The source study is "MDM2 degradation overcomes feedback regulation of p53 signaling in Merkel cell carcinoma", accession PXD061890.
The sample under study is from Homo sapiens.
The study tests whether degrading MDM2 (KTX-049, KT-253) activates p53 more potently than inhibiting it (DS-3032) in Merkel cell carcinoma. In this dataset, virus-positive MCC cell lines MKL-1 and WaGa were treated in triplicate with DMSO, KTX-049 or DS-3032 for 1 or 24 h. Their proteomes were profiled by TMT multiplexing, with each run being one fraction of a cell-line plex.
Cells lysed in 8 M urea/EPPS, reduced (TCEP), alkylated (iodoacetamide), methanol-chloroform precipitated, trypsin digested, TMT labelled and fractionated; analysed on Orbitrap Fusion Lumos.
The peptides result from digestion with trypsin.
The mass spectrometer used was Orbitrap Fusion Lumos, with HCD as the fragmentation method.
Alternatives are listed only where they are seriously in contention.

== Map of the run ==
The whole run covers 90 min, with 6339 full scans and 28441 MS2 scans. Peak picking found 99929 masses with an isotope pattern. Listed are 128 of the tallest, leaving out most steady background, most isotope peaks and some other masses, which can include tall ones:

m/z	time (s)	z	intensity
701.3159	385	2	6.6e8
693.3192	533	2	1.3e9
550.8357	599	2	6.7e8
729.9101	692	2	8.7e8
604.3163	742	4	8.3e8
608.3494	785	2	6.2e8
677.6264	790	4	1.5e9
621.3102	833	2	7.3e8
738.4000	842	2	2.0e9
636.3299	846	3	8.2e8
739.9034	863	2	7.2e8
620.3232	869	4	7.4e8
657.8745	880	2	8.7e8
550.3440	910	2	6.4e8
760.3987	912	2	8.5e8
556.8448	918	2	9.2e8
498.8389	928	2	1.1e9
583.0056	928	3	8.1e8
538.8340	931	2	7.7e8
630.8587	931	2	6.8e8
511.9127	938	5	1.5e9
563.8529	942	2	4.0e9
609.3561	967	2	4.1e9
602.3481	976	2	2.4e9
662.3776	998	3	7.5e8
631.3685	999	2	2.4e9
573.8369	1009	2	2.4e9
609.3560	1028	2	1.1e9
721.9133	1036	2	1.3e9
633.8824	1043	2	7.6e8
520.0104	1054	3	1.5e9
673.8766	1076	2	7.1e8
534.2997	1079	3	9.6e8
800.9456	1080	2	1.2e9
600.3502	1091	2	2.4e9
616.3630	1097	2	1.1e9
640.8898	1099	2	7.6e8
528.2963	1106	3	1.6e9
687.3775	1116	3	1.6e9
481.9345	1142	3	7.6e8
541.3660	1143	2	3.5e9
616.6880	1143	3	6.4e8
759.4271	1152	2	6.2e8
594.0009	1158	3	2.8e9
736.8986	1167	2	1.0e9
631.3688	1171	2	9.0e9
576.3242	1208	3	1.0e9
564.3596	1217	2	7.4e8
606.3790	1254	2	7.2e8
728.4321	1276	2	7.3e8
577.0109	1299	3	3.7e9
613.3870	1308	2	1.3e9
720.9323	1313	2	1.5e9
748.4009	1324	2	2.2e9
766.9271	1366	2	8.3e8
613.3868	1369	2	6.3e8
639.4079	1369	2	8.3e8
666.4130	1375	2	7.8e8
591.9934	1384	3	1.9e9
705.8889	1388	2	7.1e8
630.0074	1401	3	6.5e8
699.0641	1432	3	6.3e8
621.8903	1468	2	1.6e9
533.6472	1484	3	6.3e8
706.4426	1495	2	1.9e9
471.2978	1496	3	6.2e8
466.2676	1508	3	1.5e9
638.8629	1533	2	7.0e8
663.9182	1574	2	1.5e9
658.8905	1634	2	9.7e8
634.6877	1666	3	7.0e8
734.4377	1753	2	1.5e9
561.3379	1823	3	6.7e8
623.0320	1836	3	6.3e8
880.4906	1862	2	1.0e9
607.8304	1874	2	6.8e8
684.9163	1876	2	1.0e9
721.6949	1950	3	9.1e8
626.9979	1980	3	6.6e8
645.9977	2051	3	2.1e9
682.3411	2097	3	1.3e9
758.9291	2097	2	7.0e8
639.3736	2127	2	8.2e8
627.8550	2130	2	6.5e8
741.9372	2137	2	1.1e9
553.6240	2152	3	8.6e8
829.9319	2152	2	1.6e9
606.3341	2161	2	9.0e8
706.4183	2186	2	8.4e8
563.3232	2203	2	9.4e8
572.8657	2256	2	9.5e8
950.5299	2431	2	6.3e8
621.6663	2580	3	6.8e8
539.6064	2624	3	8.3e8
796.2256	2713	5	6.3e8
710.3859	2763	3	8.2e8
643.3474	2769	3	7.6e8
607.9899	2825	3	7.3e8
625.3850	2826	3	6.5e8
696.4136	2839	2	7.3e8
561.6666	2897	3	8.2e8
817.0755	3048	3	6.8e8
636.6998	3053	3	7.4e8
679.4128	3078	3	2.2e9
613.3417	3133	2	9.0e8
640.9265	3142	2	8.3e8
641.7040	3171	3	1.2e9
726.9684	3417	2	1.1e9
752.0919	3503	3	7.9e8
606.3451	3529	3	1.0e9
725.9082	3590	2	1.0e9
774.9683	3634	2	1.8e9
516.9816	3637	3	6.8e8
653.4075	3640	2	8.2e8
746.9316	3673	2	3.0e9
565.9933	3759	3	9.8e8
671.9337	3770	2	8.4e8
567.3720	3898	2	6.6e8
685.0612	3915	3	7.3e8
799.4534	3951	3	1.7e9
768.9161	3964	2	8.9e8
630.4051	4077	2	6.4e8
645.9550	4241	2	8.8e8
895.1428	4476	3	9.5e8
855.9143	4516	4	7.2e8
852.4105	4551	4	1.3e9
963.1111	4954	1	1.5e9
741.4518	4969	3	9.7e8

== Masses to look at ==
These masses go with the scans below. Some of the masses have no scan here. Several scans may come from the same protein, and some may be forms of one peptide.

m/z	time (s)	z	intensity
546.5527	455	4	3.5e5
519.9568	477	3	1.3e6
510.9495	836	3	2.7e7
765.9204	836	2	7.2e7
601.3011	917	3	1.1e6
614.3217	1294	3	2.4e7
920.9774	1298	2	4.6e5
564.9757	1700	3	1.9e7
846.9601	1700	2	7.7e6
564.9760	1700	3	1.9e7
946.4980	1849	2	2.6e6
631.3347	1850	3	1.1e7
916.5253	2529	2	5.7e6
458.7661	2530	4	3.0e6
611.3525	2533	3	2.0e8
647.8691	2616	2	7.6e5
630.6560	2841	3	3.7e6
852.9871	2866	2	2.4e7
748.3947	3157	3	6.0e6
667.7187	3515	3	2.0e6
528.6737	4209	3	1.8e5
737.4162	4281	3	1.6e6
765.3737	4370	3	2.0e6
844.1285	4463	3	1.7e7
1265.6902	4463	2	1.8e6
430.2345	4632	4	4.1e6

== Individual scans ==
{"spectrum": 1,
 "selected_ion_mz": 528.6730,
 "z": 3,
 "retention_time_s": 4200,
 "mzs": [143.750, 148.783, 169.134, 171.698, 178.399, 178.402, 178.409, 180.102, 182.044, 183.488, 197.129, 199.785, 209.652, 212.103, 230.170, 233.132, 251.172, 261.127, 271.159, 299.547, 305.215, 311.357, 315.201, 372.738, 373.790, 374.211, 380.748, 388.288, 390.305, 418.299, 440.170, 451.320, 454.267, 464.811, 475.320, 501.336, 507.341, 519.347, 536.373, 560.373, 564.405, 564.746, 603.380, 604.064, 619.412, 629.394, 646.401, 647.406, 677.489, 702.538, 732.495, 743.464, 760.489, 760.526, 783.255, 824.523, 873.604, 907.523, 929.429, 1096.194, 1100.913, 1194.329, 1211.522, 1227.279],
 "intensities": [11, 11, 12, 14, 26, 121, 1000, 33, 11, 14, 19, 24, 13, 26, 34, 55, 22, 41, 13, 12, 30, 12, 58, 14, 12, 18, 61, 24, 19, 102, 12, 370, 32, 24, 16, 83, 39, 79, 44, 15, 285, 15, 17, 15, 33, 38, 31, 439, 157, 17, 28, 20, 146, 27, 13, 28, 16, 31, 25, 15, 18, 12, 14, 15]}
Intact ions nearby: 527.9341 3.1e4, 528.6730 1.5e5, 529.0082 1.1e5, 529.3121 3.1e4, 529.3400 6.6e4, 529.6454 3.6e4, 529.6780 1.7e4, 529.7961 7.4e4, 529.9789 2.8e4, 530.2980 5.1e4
Peptide call: [TMTpro]-LTQIM[Oxidation]LLK[TMTpro] (confidence 80%); or [TMTpro]-LTQLM[Oxidation]IIK[TMTpro] (confidence 20%)
I/L variants: identical fragment masses.
Protein: Protein EFR3 homolog B (EFR3B, Q9Y2G0) (or a close relative)
Peaks accounted for (first sequence): 233.132: int IM[Oxidation]-CO, 261.127: int IM[Oxidation], 305.215: cleaved tag, 374.211: int IM[Oxidation]L, 390.305: a1, 418.299: b1, 451.320: y1, 501.336: b2-H2O, 507.341: p-CH4SO³⁺, 519.347: b2, 564.405: y2, 619.412: a3, 629.394: b3-H2O, 647.406: b3, 677.489: y3, 732.495: a4, 743.464: b4-NH3, 760.489: b4, 760.526: y4-CH4SO, 824.523: y4, 873.604: y5-CH4SO, 907.523: b5

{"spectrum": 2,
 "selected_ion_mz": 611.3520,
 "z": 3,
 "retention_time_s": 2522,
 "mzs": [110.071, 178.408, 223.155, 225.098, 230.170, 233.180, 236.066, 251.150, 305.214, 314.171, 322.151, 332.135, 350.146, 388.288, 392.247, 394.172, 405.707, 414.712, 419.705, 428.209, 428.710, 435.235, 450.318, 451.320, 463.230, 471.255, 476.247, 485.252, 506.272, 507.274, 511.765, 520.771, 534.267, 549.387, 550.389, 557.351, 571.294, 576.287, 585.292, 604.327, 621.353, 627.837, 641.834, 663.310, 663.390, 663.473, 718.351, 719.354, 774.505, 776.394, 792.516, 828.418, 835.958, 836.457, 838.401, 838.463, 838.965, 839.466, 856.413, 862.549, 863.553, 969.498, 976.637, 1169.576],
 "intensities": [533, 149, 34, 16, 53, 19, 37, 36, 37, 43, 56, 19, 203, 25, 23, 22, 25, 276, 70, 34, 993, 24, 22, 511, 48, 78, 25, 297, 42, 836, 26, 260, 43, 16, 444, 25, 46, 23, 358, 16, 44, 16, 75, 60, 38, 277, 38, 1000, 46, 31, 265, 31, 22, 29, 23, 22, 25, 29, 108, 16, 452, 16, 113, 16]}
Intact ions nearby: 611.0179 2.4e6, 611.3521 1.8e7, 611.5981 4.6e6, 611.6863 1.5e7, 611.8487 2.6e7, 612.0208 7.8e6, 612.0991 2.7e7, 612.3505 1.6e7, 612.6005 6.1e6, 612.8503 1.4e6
Peptide call: [TMTpro]-SDPDHLAELVK[TMTpro] (confidence 99%)
Protein: Unconventional myosin-VI (MYO6, Q9UM54)
Peaks accounted for: 110.071: imm H, 223.155: int HL-CO, 251.150: int HL, 305.214: cleaved tag, 314.171: int LAE, 350.146: int PDH, 392.247: b1, 419.705: b5-H2O²⁺, 428.710: b5²⁺, 451.320: y1, 463.230: int PDHL, 476.247: b6-H2O²⁺, 485.252: b6²⁺, 507.274: b2, 511.765: b7-H2O²⁺, 520.771: b7²⁺, 534.267: int PDHLA, 550.389: y2, 557.351: y7²⁺, 576.287: b8-H2O²⁺, 585.292: b8²⁺, 604.327: b3, 641.834: b9²⁺, 663.310: int PDHLAE, 663.390: y9²⁺, 663.473: y3, 719.354: b4, 774.505: y4-H2O, 792.516: y4, 828.418: a5, 838.401: b5-H2O, 856.413: b5, 863.553: y5, 969.498: b6, 976.637: y6, 1169.576: b8

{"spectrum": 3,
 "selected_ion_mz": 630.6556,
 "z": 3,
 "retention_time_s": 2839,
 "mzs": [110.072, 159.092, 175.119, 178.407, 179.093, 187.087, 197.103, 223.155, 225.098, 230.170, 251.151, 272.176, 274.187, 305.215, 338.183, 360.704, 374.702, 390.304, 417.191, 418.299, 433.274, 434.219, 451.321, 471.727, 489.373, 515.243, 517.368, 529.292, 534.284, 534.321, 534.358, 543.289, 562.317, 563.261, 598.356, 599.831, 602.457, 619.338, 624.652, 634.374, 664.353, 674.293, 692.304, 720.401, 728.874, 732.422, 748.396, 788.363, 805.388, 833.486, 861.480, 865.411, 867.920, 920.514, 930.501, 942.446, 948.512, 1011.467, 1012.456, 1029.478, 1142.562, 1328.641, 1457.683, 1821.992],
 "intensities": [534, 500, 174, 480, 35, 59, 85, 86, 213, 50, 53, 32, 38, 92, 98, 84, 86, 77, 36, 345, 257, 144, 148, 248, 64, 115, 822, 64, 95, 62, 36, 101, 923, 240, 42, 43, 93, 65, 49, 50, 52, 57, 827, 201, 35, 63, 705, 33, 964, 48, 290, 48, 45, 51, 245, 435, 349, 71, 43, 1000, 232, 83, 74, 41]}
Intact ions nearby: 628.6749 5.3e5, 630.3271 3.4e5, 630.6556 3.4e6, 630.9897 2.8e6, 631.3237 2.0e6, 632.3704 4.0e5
Peptide call: [TMTpro]-QEWISHIEEC[Carbamidomethyl]VR (confidence 99%)
Protein: Pleckstrin homology domain-containing family F member 1 (PLEKHF1, Q96S99)
Peaks accounted for: 110.072: imm H, 159.092: imm W, 175.119: y1, 197.103: int SH-CO, 223.155: int HI-CO, 225.098: int SH, 251.151: int HI, 274.187: y2, 305.215: cleaved tag, 338.183: int ISH, 417.191: y3-NH3, 433.274: b1, 434.219: y3, 471.727: y7²⁺, 515.243: y8²⁺, 534.284: b6-H2O²⁺, 534.321: a2, 543.289: b6²⁺, 562.317: b2, 563.261: y4, 599.831: b7²⁺, 624.652: p-H2O³⁺, 664.353: b8²⁺, 674.293: y5-H2O, 692.304: y5, 720.401: a3, 728.874: b9²⁺, 748.396: b3, 788.363: y6-NH3, 805.388: y6, 833.486: a4, 861.480: b4, 920.514: a5, 930.501: b5-H2O, 942.446: y7, 948.512: b5, 1011.467: y8-H2O, 1012.456: y8-NH3, 1029.478: y8, 1142.562: y9, 1328.641: y10, 1457.683: y11

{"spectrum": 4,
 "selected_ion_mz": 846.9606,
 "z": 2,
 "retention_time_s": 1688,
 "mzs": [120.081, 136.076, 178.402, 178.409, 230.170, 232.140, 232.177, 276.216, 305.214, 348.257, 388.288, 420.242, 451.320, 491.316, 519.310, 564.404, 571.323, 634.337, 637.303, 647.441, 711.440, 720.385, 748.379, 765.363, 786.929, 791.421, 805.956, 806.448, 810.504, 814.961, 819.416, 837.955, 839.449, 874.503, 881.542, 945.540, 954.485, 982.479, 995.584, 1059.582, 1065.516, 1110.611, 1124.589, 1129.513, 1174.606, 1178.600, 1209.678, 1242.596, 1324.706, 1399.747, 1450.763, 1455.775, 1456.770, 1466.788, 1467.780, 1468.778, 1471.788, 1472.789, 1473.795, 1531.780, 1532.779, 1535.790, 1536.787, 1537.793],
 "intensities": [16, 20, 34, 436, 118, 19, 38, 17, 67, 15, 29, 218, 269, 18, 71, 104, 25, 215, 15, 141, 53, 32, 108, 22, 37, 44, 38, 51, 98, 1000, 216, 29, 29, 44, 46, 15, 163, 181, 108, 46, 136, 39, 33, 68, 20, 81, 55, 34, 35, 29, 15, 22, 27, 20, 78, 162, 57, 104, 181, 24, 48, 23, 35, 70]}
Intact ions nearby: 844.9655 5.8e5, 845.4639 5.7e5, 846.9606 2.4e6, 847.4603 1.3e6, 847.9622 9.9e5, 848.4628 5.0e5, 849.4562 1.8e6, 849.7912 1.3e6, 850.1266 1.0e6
Peptide call: [TMTpro]-DVDNAYM[Oxidation]IK[TMTpro] (confidence 99%)
Protein: Keratin, type II cytoskeletal 2 epidermal (KRT2, P35908) (or a close relative)
Peaks accounted for: 136.076: imm Y, 305.214: cleaved tag, 420.242: b1, 451.320: y1, 491.316: a2, 519.310: b2, 564.404: y2, 634.337: b3, 647.441: y3-CH4SO, 711.440: y3, 720.385: a4, 748.379: b4, 791.421: a5, 810.504: y4-CH4SO, 814.961: p-CH4SO²⁺, 819.416: b5, 837.955: p-H2O²⁺, 874.503: y4, 881.542: y5-CH4SO, 945.540: y5, 954.485: a6, 982.479: b6, 995.584: y6-CH4SO, 1059.582: y6, 1065.516: b7-CH4SO, 1110.611: y7-CH4SO, 1129.513: b7, 1174.606: y7, 1178.600: b8-CH4SO, 1209.678: y8-CH4SO, 1242.596: b8

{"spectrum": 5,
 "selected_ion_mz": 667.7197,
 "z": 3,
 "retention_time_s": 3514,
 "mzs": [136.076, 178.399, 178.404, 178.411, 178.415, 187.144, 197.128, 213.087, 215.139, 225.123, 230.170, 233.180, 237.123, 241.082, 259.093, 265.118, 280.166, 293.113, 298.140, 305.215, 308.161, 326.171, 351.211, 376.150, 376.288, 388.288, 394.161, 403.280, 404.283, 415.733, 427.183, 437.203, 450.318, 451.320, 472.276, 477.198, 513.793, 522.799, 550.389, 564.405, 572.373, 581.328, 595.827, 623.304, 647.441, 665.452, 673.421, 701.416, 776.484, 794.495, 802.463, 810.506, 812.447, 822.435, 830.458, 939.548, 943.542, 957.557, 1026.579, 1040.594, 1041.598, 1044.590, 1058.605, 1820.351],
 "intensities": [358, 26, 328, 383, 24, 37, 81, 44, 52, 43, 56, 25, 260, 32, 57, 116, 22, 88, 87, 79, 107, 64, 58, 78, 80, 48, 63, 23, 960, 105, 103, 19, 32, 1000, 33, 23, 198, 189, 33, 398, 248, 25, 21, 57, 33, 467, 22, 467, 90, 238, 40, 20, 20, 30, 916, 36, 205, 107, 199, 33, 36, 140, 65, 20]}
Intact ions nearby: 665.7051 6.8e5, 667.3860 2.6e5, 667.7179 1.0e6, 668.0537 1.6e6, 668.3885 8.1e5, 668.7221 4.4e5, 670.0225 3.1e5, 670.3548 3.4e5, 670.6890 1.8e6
Peptide call: [TMTpro]-VPAEEITYETLK[TMTpro] (confidence 99%)
Protein: Protein EFR3 homolog B (EFR3B, Q9Y2G0)
Peaks accounted for: 136.076: imm Y, 187.144: int IT-CO, 197.128: int IT-H2O, 215.139: int IT, 237.123: int TY-CO, 241.082: int EE-H2O, 259.093: int EE, 265.118: int TY, 293.113: int YE, 298.140: int PAE, 305.215: cleaved tag, 376.150: int TYE-H2O, 376.288: a1, 394.161: int TYE, 404.283: b1, 427.183: int PAEE, 451.320: y1, 564.405: y2, 572.373: b3, 647.441: y3-H2O, 665.452: y3, 673.421: a4, 701.416: b4, 776.484: y4-H2O, 794.495: y4, 802.463: a5, 812.447: b5-H2O, 830.458: b5, 939.548: y5-H2O, 943.542: b6, 957.557: y5, 1026.579: b7-H2O, 1040.594: y6-H2O, 1041.598: y6-H2O isotope, 1044.590: b7, 1058.605: y6

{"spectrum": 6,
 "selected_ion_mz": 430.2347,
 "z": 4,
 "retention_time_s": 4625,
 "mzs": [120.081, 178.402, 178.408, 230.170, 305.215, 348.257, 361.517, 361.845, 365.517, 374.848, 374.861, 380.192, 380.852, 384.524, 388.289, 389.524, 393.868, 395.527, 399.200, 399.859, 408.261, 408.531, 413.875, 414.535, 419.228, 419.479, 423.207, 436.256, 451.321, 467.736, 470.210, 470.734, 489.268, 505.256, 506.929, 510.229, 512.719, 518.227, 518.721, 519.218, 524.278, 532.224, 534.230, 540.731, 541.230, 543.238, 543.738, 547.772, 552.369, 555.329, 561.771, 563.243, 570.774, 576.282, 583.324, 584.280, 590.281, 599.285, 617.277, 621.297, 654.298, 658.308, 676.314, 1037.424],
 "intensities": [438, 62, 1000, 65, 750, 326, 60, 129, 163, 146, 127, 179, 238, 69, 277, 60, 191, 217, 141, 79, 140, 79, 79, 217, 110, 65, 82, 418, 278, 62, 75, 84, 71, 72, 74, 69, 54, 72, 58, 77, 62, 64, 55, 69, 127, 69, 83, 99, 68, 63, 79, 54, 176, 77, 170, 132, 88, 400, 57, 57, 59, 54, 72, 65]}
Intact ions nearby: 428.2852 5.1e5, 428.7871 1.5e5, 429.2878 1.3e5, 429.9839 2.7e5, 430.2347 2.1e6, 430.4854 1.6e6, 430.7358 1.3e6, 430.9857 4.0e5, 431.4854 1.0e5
Peptide call: not identified

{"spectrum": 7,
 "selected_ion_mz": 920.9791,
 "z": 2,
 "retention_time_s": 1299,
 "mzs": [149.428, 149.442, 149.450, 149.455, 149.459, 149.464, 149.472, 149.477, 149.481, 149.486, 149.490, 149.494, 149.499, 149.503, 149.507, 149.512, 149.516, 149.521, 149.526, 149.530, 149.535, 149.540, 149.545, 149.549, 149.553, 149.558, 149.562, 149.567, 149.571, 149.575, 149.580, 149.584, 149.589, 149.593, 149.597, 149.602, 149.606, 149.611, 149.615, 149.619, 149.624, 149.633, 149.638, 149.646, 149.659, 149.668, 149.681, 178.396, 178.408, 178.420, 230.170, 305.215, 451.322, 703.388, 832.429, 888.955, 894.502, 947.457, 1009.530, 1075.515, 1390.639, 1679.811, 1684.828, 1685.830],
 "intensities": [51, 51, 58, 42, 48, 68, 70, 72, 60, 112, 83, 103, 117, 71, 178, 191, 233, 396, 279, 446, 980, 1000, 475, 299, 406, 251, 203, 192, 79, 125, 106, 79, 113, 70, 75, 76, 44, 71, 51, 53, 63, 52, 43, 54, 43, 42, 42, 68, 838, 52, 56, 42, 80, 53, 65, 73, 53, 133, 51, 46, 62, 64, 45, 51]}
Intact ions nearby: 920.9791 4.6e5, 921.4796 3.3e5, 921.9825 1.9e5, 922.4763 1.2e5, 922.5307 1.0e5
Peptide call: [TMTpro]-GGFHEDQWEK[TMTpro] (confidence 90%)
Protein: Tetratricopeptide repeat protein 4 (TTC4, O95801)
Peaks accounted for: 305.215: cleaved tag, 451.322: y1, 703.388: b4, 832.429: b5, 894.502: y4, 947.457: b6, 1009.530: y5, 1075.515: b7, 1390.639: b9

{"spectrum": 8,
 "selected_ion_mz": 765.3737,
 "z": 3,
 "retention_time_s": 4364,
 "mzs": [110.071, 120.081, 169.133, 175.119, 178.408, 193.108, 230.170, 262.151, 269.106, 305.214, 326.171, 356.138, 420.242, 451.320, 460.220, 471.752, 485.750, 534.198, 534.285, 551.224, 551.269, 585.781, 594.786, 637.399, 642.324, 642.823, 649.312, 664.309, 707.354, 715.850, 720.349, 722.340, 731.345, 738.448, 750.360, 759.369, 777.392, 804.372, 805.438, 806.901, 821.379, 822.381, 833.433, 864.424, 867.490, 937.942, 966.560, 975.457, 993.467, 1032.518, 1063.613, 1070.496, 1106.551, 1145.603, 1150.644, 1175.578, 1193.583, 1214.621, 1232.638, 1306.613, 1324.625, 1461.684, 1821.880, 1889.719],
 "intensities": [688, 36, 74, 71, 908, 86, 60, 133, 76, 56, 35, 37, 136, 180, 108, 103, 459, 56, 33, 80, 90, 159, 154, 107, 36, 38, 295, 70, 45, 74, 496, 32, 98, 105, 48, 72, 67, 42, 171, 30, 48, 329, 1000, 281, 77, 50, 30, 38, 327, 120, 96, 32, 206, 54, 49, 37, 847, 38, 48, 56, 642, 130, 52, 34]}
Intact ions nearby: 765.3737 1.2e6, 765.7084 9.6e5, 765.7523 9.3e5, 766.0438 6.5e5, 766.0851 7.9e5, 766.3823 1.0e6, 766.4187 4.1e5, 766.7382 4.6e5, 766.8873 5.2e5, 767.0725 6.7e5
Peptide call: [TMTpro]-N[Deamidated]NDALHMSLESLIC[Carbamidomethyl]ESR (confidence 99%)
Protein: Unconventional myosin-VI (MYO6, Q9UM54)
Peaks accounted for: 110.071: imm H, 175.119: y1, 262.151: y2, 269.106: int HM, 305.214: cleaved tag, 356.138: int HMS, 420.242: b1, 485.750: b6²⁺, 534.198: y4-NH3, 534.285: b2, 551.224: y4, 551.269: b7²⁺, 585.781: b8-H2O²⁺, 594.786: b8²⁺, 642.324: b9-H2O²⁺, 642.823: b9-H2O²⁺ isotope, 649.312: b3, 664.309: y5, 715.850: b10²⁺, 720.349: b4, 722.340: y12-H2O²⁺, 731.345: y12²⁺, 750.360: b11-H2O²⁺, 759.369: b11²⁺, 777.392: y6, 805.438: a5, 806.901: b12-H2O²⁺, 833.433: b5, 864.424: y7, 937.942: y16²⁺, 975.457: y8-H2O, 993.467: y8, 1106.551: y9, 1175.578: y10-H2O, 1193.583: y10, 1306.613: y11-H2O, 1324.625: y11, 1461.684: y12

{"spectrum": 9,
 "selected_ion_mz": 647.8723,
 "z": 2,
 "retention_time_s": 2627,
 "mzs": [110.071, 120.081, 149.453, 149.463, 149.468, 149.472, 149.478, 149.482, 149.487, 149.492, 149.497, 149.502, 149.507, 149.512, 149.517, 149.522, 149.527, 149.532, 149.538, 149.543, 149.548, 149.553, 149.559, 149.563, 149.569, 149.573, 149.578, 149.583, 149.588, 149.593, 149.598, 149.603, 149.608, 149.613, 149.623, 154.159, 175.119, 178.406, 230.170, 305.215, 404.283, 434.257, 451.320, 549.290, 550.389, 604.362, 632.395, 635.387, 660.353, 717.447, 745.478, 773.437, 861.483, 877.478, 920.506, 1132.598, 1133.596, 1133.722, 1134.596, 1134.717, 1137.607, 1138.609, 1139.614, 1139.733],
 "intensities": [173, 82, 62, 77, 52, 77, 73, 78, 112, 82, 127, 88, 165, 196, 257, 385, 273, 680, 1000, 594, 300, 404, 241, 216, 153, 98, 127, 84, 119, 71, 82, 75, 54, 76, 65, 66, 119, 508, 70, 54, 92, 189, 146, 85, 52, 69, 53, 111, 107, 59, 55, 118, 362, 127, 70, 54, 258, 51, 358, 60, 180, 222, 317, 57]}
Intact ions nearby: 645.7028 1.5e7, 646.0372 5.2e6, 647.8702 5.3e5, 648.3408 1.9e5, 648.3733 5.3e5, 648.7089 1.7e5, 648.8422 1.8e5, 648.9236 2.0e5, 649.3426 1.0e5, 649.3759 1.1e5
Peptide call: [TMTpro]-EPELFLSR (confidence 90%)
Protein: IQ calmodulin-binding motif-containing protein 1 (IQCB1, Q15051)
Peaks accounted for: 120.081: imm F, 175.119: y1, 305.215: cleaved tag, 434.257: b1, 635.387: y5, 660.353: b3, 773.437: b4, 861.483: y7, 920.506: b5

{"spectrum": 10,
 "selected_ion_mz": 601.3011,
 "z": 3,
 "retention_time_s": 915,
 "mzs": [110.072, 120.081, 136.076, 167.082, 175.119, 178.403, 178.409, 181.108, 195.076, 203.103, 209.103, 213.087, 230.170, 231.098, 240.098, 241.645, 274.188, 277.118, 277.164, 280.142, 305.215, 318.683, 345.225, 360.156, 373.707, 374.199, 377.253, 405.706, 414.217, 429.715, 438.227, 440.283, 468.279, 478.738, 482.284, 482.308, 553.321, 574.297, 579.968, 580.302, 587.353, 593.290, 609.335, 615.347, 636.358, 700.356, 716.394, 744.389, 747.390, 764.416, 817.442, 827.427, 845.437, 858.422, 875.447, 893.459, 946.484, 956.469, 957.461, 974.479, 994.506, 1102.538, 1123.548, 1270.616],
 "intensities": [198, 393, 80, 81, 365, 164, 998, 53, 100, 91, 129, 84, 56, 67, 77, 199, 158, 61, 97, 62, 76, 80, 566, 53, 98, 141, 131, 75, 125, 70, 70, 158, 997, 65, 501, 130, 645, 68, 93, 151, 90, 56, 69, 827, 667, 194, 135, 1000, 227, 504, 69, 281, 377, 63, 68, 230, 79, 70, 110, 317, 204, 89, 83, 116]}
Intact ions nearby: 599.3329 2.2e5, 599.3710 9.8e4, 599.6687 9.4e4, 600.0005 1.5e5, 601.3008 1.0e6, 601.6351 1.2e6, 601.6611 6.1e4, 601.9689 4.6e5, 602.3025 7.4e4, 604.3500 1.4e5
Peptide call: [TMTpro]-YFETEQM[Oxidation]AHAVR (confidence 99%)
Protein: F-BAR and double SH3 domains protein 2 (FCHSD2, O94868)
Peaks accounted for: 110.072: imm H, 120.081: imm F, 136.076: imm Y, 175.119: y1, 181.108: int AH-CO, 203.103: int ET-CO, 209.103: int AH, 213.087: int ET-H2O, 231.098: int ET, 241.645: y4²⁺, 274.188: y2, 277.118: int FE, 277.164: y5²⁺, 280.142: int AHA, 305.215: cleaved tag, 345.225: y3, 440.283: a1, 468.279: b1, 482.284: y4, 553.321: y5, 579.968: p-CH4SO³⁺, 580.302: p-CH4SO³⁺ isotope, 587.353: a2, 615.347: b2, 636.358: y6-CH4SO, 700.356: y6, 716.394: a3, 744.389: b3, 764.416: y7-CH4SO, 817.442: a4, 827.427: b4-H2O, 845.437: b4, 893.459: y8-CH4SO, 946.484: a5, 956.469: b5-H2O, 957.461: y8, 974.479: b5, 994.506: y9-CH4SO, 1102.538: b6, 1123.548: y10-CH4SO, 1270.616: y11-CH4SO

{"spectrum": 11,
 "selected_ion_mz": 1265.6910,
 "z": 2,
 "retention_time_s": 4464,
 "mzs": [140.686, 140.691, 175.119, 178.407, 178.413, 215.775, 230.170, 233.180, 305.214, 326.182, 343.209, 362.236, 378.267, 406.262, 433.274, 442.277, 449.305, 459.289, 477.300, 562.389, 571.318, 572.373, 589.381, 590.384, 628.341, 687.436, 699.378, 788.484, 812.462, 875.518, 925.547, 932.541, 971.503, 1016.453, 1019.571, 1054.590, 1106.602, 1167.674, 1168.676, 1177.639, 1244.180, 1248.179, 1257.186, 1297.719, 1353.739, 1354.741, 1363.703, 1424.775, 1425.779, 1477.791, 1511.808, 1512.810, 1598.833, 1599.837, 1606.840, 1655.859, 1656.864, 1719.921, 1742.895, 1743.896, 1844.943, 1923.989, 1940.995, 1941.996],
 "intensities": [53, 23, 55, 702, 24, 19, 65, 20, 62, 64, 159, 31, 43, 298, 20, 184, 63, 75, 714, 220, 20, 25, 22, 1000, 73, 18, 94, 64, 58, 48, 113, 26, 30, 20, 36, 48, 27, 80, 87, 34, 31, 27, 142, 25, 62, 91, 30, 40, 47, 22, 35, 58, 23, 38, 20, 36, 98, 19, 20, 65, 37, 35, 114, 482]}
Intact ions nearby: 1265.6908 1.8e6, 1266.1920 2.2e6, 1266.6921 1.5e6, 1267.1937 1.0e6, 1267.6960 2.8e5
Peptide call: [TMTpro]-TALPTSGSSAGELELLAGEVPAR (confidence 99%)
Protein: Epsin-1 (EPN1, Q9Y6I3)
Peaks accounted for: 175.119: y1, 305.214: cleaved tag, 326.182: y3-NH3, 343.209: y3, 378.267: a1, 406.262: b1, 442.277: y4, 449.305: a2, 459.289: b2-H2O, 477.300: b2, 562.389: a3, 571.318: y5, 572.373: b3-H2O, 590.384: b3, 628.341: y6, 687.436: b4, 699.378: y7, 788.484: b5, 812.462: y8, 875.518: b6, 925.547: y9, 932.541: b7, 1019.571: b8, 1054.590: y10, 1106.602: b9, 1167.674: y11, 1168.676: y11 isotope, 1177.639: b10, 1257.186: p-NH3²⁺, 1353.739: y13, 1354.741: y13 isotope, 1363.703: b12, 1424.775: y14, 1425.779: y14 isotope, 1511.808: y15, 1512.810: y15 isotope, 1598.833: y16, 1599.837: y16 isotope, 1655.859: y17, 1742.895: y18, 1940.995: y20

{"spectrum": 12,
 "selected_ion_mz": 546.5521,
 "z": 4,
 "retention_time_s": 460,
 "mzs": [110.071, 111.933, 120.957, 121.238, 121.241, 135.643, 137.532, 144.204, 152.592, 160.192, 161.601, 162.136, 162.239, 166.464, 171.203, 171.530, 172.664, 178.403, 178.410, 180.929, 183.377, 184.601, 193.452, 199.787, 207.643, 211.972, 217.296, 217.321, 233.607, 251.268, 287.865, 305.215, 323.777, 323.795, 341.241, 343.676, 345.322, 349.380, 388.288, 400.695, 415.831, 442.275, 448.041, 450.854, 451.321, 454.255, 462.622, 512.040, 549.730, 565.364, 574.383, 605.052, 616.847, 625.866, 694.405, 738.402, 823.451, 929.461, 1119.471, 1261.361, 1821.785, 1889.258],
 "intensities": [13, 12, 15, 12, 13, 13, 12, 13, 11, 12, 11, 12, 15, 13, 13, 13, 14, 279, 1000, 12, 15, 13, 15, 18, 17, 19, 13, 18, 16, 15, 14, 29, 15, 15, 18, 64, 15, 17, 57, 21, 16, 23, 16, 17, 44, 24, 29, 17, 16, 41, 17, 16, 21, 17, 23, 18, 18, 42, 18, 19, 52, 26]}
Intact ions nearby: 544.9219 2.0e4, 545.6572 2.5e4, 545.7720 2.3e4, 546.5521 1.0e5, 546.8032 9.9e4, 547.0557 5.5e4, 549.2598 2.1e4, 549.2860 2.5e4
Peptide call: [TMTpro]-HEDNK[TMTpro]QEENK[TMTpro] (confidence 90%)
Protein: Filaggrin (FLG, P20930)
Peaks accounted for: 110.071: imm H, 305.215: cleaved tag, 343.676: b3²⁺, 400.695: b4²⁺, 442.275: b1, 451.321: y1, 454.255: b6³⁺, 565.364: y2, 616.847: b5²⁺, 694.405: y3, 823.451: y4

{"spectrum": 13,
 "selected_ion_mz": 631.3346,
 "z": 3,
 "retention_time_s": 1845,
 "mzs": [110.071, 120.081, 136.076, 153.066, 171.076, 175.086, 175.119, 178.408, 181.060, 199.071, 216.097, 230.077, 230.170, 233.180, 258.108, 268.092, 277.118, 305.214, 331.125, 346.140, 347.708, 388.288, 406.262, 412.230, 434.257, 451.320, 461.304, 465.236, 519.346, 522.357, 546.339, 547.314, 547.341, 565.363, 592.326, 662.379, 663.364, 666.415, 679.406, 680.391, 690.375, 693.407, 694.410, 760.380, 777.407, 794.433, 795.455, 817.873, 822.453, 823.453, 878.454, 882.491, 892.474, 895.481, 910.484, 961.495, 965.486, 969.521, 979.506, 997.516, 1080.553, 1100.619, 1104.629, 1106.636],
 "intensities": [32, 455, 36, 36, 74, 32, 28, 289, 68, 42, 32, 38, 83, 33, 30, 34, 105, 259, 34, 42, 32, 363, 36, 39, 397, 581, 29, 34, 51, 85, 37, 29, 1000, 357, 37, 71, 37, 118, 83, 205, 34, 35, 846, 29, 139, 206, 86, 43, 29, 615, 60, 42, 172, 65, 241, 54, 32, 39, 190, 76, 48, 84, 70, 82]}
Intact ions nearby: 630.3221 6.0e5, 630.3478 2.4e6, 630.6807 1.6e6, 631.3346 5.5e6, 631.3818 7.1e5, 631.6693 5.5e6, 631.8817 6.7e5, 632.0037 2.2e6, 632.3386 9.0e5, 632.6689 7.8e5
Peptide call: [TMTpro]-ELFESSTNN[Deamidated]NK[TMTpro] (confidence 95%)
Protein: Unconventional myosin-VI (MYO6, Q9UM54)
Peaks accounted for: 120.081: imm F, 216.097: int TN, 230.077: int NN[Deamidated], 277.118: int FE, 305.214: cleaved tag, 331.125: int TNN[Deamidated], 406.262: a1, 434.257: b1, 451.320: y1, 519.346: a2, 547.341: b2, 565.363: y2, 662.379: y3-H2O, 663.364: y3-NH3, 666.415: a3, 680.391: y3, 694.410: b3, 777.407: y4-NH3, 794.433: y4, 795.455: a4, 823.453: b4, 878.454: y5-NH3, 882.491: a5, 892.474: b5-H2O, 895.481: y5, 910.484: b5, 965.486: y6-NH3, 969.521: a6, 979.506: b6-H2O, 997.516: b6, 1080.553: b7-H2O

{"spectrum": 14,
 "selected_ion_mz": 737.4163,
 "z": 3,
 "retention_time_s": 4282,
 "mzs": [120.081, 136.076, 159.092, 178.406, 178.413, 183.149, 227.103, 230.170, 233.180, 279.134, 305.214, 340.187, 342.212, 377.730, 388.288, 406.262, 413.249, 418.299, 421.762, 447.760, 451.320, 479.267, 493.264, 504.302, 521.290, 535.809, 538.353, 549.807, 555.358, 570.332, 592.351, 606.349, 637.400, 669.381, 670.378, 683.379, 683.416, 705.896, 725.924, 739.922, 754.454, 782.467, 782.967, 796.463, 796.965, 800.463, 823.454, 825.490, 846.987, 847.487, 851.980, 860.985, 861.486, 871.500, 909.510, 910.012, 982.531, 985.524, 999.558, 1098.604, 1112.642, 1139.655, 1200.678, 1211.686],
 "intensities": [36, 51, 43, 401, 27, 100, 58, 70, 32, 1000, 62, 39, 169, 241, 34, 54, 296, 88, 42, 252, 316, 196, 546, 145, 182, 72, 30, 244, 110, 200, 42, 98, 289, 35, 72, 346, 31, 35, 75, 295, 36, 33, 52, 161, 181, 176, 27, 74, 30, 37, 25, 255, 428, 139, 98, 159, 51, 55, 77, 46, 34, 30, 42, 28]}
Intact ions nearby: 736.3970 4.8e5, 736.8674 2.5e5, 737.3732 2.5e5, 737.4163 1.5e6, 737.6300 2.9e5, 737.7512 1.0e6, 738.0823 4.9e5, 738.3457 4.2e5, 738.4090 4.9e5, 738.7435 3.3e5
Peptide call: [TMTpro]-LHQAAC[Carbamidomethyl]LIQAYWK[TMTpro] (confidence 99%)
Protein: IQ calmodulin-binding motif-containing protein 1 (IQCB1, Q15051)
Peaks accounted for: 136.076: imm Y, 159.092: imm W, 305.214: cleaved tag, 342.212: b3²⁺, 377.730: b4²⁺, 413.249: b5²⁺, 418.299: b1, 451.320: y1, 493.264: b6²⁺, 549.807: b7²⁺, 555.358: b2, 606.349: b8²⁺, 637.400: y2, 670.378: b9²⁺, 683.416: b3, 705.896: b10²⁺, 754.454: b4, 800.463: y3, 825.490: b5, 871.500: y4, 982.531: y5-NH3, 985.524: b6, 999.558: y5, 1098.604: b7, 1112.642: y6, 1211.686: b8

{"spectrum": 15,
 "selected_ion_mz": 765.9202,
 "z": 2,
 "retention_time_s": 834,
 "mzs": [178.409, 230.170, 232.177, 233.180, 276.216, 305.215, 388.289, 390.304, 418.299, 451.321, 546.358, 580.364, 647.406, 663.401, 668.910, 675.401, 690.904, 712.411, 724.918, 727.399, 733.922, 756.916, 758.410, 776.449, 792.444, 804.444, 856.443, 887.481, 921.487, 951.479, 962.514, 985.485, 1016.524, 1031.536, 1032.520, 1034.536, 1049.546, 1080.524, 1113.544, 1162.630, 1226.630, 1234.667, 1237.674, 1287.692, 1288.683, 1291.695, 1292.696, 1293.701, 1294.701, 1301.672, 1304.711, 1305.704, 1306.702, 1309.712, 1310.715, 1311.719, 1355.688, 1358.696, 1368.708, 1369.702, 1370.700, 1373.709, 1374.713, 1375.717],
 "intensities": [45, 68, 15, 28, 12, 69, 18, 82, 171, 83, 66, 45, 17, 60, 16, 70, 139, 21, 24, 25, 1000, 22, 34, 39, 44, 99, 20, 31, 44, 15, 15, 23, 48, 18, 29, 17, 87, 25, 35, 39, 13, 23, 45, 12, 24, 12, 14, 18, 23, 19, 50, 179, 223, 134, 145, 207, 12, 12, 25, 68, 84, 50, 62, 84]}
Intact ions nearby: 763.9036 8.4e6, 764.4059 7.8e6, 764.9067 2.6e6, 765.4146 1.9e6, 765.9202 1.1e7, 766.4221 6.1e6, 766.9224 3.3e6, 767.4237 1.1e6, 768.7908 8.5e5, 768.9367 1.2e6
Peptide call: [TMTpro]-IQEEM[Oxidation]EK[TMTpro] (confidence 99%)
Protein: Unconventional myosin-VI (MYO6, Q9UM54)
Peaks accounted for: 305.215: cleaved tag, 390.304: a1, 418.299: b1, 451.321: y1, 546.358: b2, 580.364: y2, 647.406: a3, 663.401: y3-CH4SO, 675.401: b3, 727.399: y3, 733.922: p-CH4SO²⁺, 756.916: p-H2O²⁺, 776.449: a4, 792.444: y4-CH4SO, 804.444: b4, 856.443: y4, 887.481: b5-CH4SO, 921.487: y5-CH4SO, 951.479: b5, 985.485: y5, 1016.524: b6-CH4SO, 1049.546: y6-CH4SO, 1080.524: b6, 1113.544: y6

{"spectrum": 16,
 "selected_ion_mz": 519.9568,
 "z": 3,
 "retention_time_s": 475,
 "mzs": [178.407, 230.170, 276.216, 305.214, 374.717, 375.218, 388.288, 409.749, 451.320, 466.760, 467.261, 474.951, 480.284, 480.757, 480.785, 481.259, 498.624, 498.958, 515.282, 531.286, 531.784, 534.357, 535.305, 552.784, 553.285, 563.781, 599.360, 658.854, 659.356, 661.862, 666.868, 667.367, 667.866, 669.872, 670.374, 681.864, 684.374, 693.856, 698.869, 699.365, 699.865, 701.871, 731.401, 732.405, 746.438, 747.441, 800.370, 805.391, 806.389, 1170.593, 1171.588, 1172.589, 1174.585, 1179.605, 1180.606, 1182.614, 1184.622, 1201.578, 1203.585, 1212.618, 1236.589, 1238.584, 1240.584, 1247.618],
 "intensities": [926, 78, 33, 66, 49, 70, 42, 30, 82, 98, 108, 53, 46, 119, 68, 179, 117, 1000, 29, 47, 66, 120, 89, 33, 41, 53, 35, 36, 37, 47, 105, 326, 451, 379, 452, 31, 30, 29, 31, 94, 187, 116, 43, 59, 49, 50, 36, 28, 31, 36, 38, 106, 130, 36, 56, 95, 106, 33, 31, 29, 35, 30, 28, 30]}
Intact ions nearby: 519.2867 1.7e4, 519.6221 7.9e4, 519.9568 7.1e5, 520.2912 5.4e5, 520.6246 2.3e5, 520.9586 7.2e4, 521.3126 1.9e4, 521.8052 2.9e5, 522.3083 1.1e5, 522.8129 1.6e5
Peptide call: [TMTpro]-TEGRPDM[Oxidation]K[TMTpro] (confidence 90%)
Protein: Apolipoprotein M (APOM, O95445)
Peaks accounted for: 305.214: cleaved tag, 374.717: b4²⁺, 451.320: y1, 480.757: b6²⁺, 498.624: p-CH4SO³⁺, 534.357: y2-CH4SO, 535.305: b2, 731.401: b4-NH3, 746.438: y4-CH4SO

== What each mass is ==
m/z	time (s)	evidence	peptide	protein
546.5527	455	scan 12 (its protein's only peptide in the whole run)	[TMTpro]-HEDNK[TMTpro]QEENK[TMTpro]	FLG (rests on one peptide)
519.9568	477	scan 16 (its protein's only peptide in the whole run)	[TMTpro]-TEGRPDM[Oxidation]K[TMTpro]	APOM (rests on one peptide)
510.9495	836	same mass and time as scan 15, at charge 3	[TMTpro]-IQEEM[Oxidation]EK[TMTpro]	MYO6
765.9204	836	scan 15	[TMTpro]-IQEEM[Oxidation]EK[TMTpro]	MYO6
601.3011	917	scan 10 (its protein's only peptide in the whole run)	[TMTpro]-YFETEQM[Oxidation]AHAVR	FCHSD2 (rests on one peptide)
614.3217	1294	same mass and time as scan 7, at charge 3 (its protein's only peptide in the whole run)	[TMTpro]-GGFHEDQWEK[TMTpro]	TTC4 (rests on one peptide)
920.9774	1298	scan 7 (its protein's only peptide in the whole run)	[TMTpro]-GGFHEDQWEK[TMTpro]	TTC4 (rests on one peptide)
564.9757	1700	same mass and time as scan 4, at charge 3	[TMTpro]-DVDNAYM[Oxidation]IK[TMTpro]	KRT2 (or a close relative)
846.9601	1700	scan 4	[TMTpro]-DVDNAYM[Oxidation]IK[TMTpro]	KRT2 (or a close relative)
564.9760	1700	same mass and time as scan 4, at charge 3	[TMTpro]-DVDNAYM[Oxidation]IK[TMTpro]	KRT2 (or a close relative)
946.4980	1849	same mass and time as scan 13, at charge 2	[TMTpro]-ELFESSTNN[Deamidated]NK[TMTpro]	MYO6
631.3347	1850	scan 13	[TMTpro]-ELFESSTNN[Deamidated]NK[TMTpro]	MYO6
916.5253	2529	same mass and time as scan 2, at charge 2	[TMTpro]-SDPDHLAELVK[TMTpro]	MYO6
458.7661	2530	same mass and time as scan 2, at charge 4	[TMTpro]-SDPDHLAELVK[TMTpro]	MYO6
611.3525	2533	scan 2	[TMTpro]-SDPDHLAELVK[TMTpro]	MYO6
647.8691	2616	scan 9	[TMTpro]-EPELFLSR	IQCB1
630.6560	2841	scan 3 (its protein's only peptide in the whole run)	[TMTpro]-QEWISHIEEC[Carbamidomethyl]VR	PLEKHF1 (rests on one peptide)
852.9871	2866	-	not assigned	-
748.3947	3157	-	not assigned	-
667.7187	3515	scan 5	[TMTpro]-VPAEEITYETLK[TMTpro]	EFR3B
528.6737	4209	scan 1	[TMTpro]-LTQIM[Oxidation]LLK[TMTpro] (I or L uncertain)	EFR3B (or a close relative)
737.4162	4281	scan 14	[TMTpro]-LHQAAC[Carbamidomethyl]LIQAYWK[TMTpro]	IQCB1
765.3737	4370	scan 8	[TMTpro]-N[Deamidated]NDALHMSLESLIC[Carbamidomethyl]ESR	MYO6
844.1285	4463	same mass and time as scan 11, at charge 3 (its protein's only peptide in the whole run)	[TMTpro]-TALPTSGSSAGELELLAGEVPAR	EPN1 (rests on one peptide)
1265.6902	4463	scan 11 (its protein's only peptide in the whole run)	[TMTpro]-TALPTSGSSAGELELLAGEVPAR	EPN1 (rests on one peptide)
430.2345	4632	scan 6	not assigned	-

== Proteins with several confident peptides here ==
- Scans 1 and 5: 2 peptides of Protein EFR3 homolog B (EFR3B, Q9Y2G0). These scans cover residues 426-433 and 716-727 of its 817 residues. 1 of the peptides could also come from a close relative.
- Scans 2, 8, 13 and 15: 4 peptides of Unconventional myosin-VI (MYO6, Q9UM54). These scans cover residues 597-613, 619-629, 772-782 and 929-935 of its 1294 residues.
- Scans 9 and 14: 2 peptides of IQ calmodulin-binding motif-containing protein 1 (IQCB1, Q15051). These scans cover residues 294-306 and 534-541 of its 598 residues.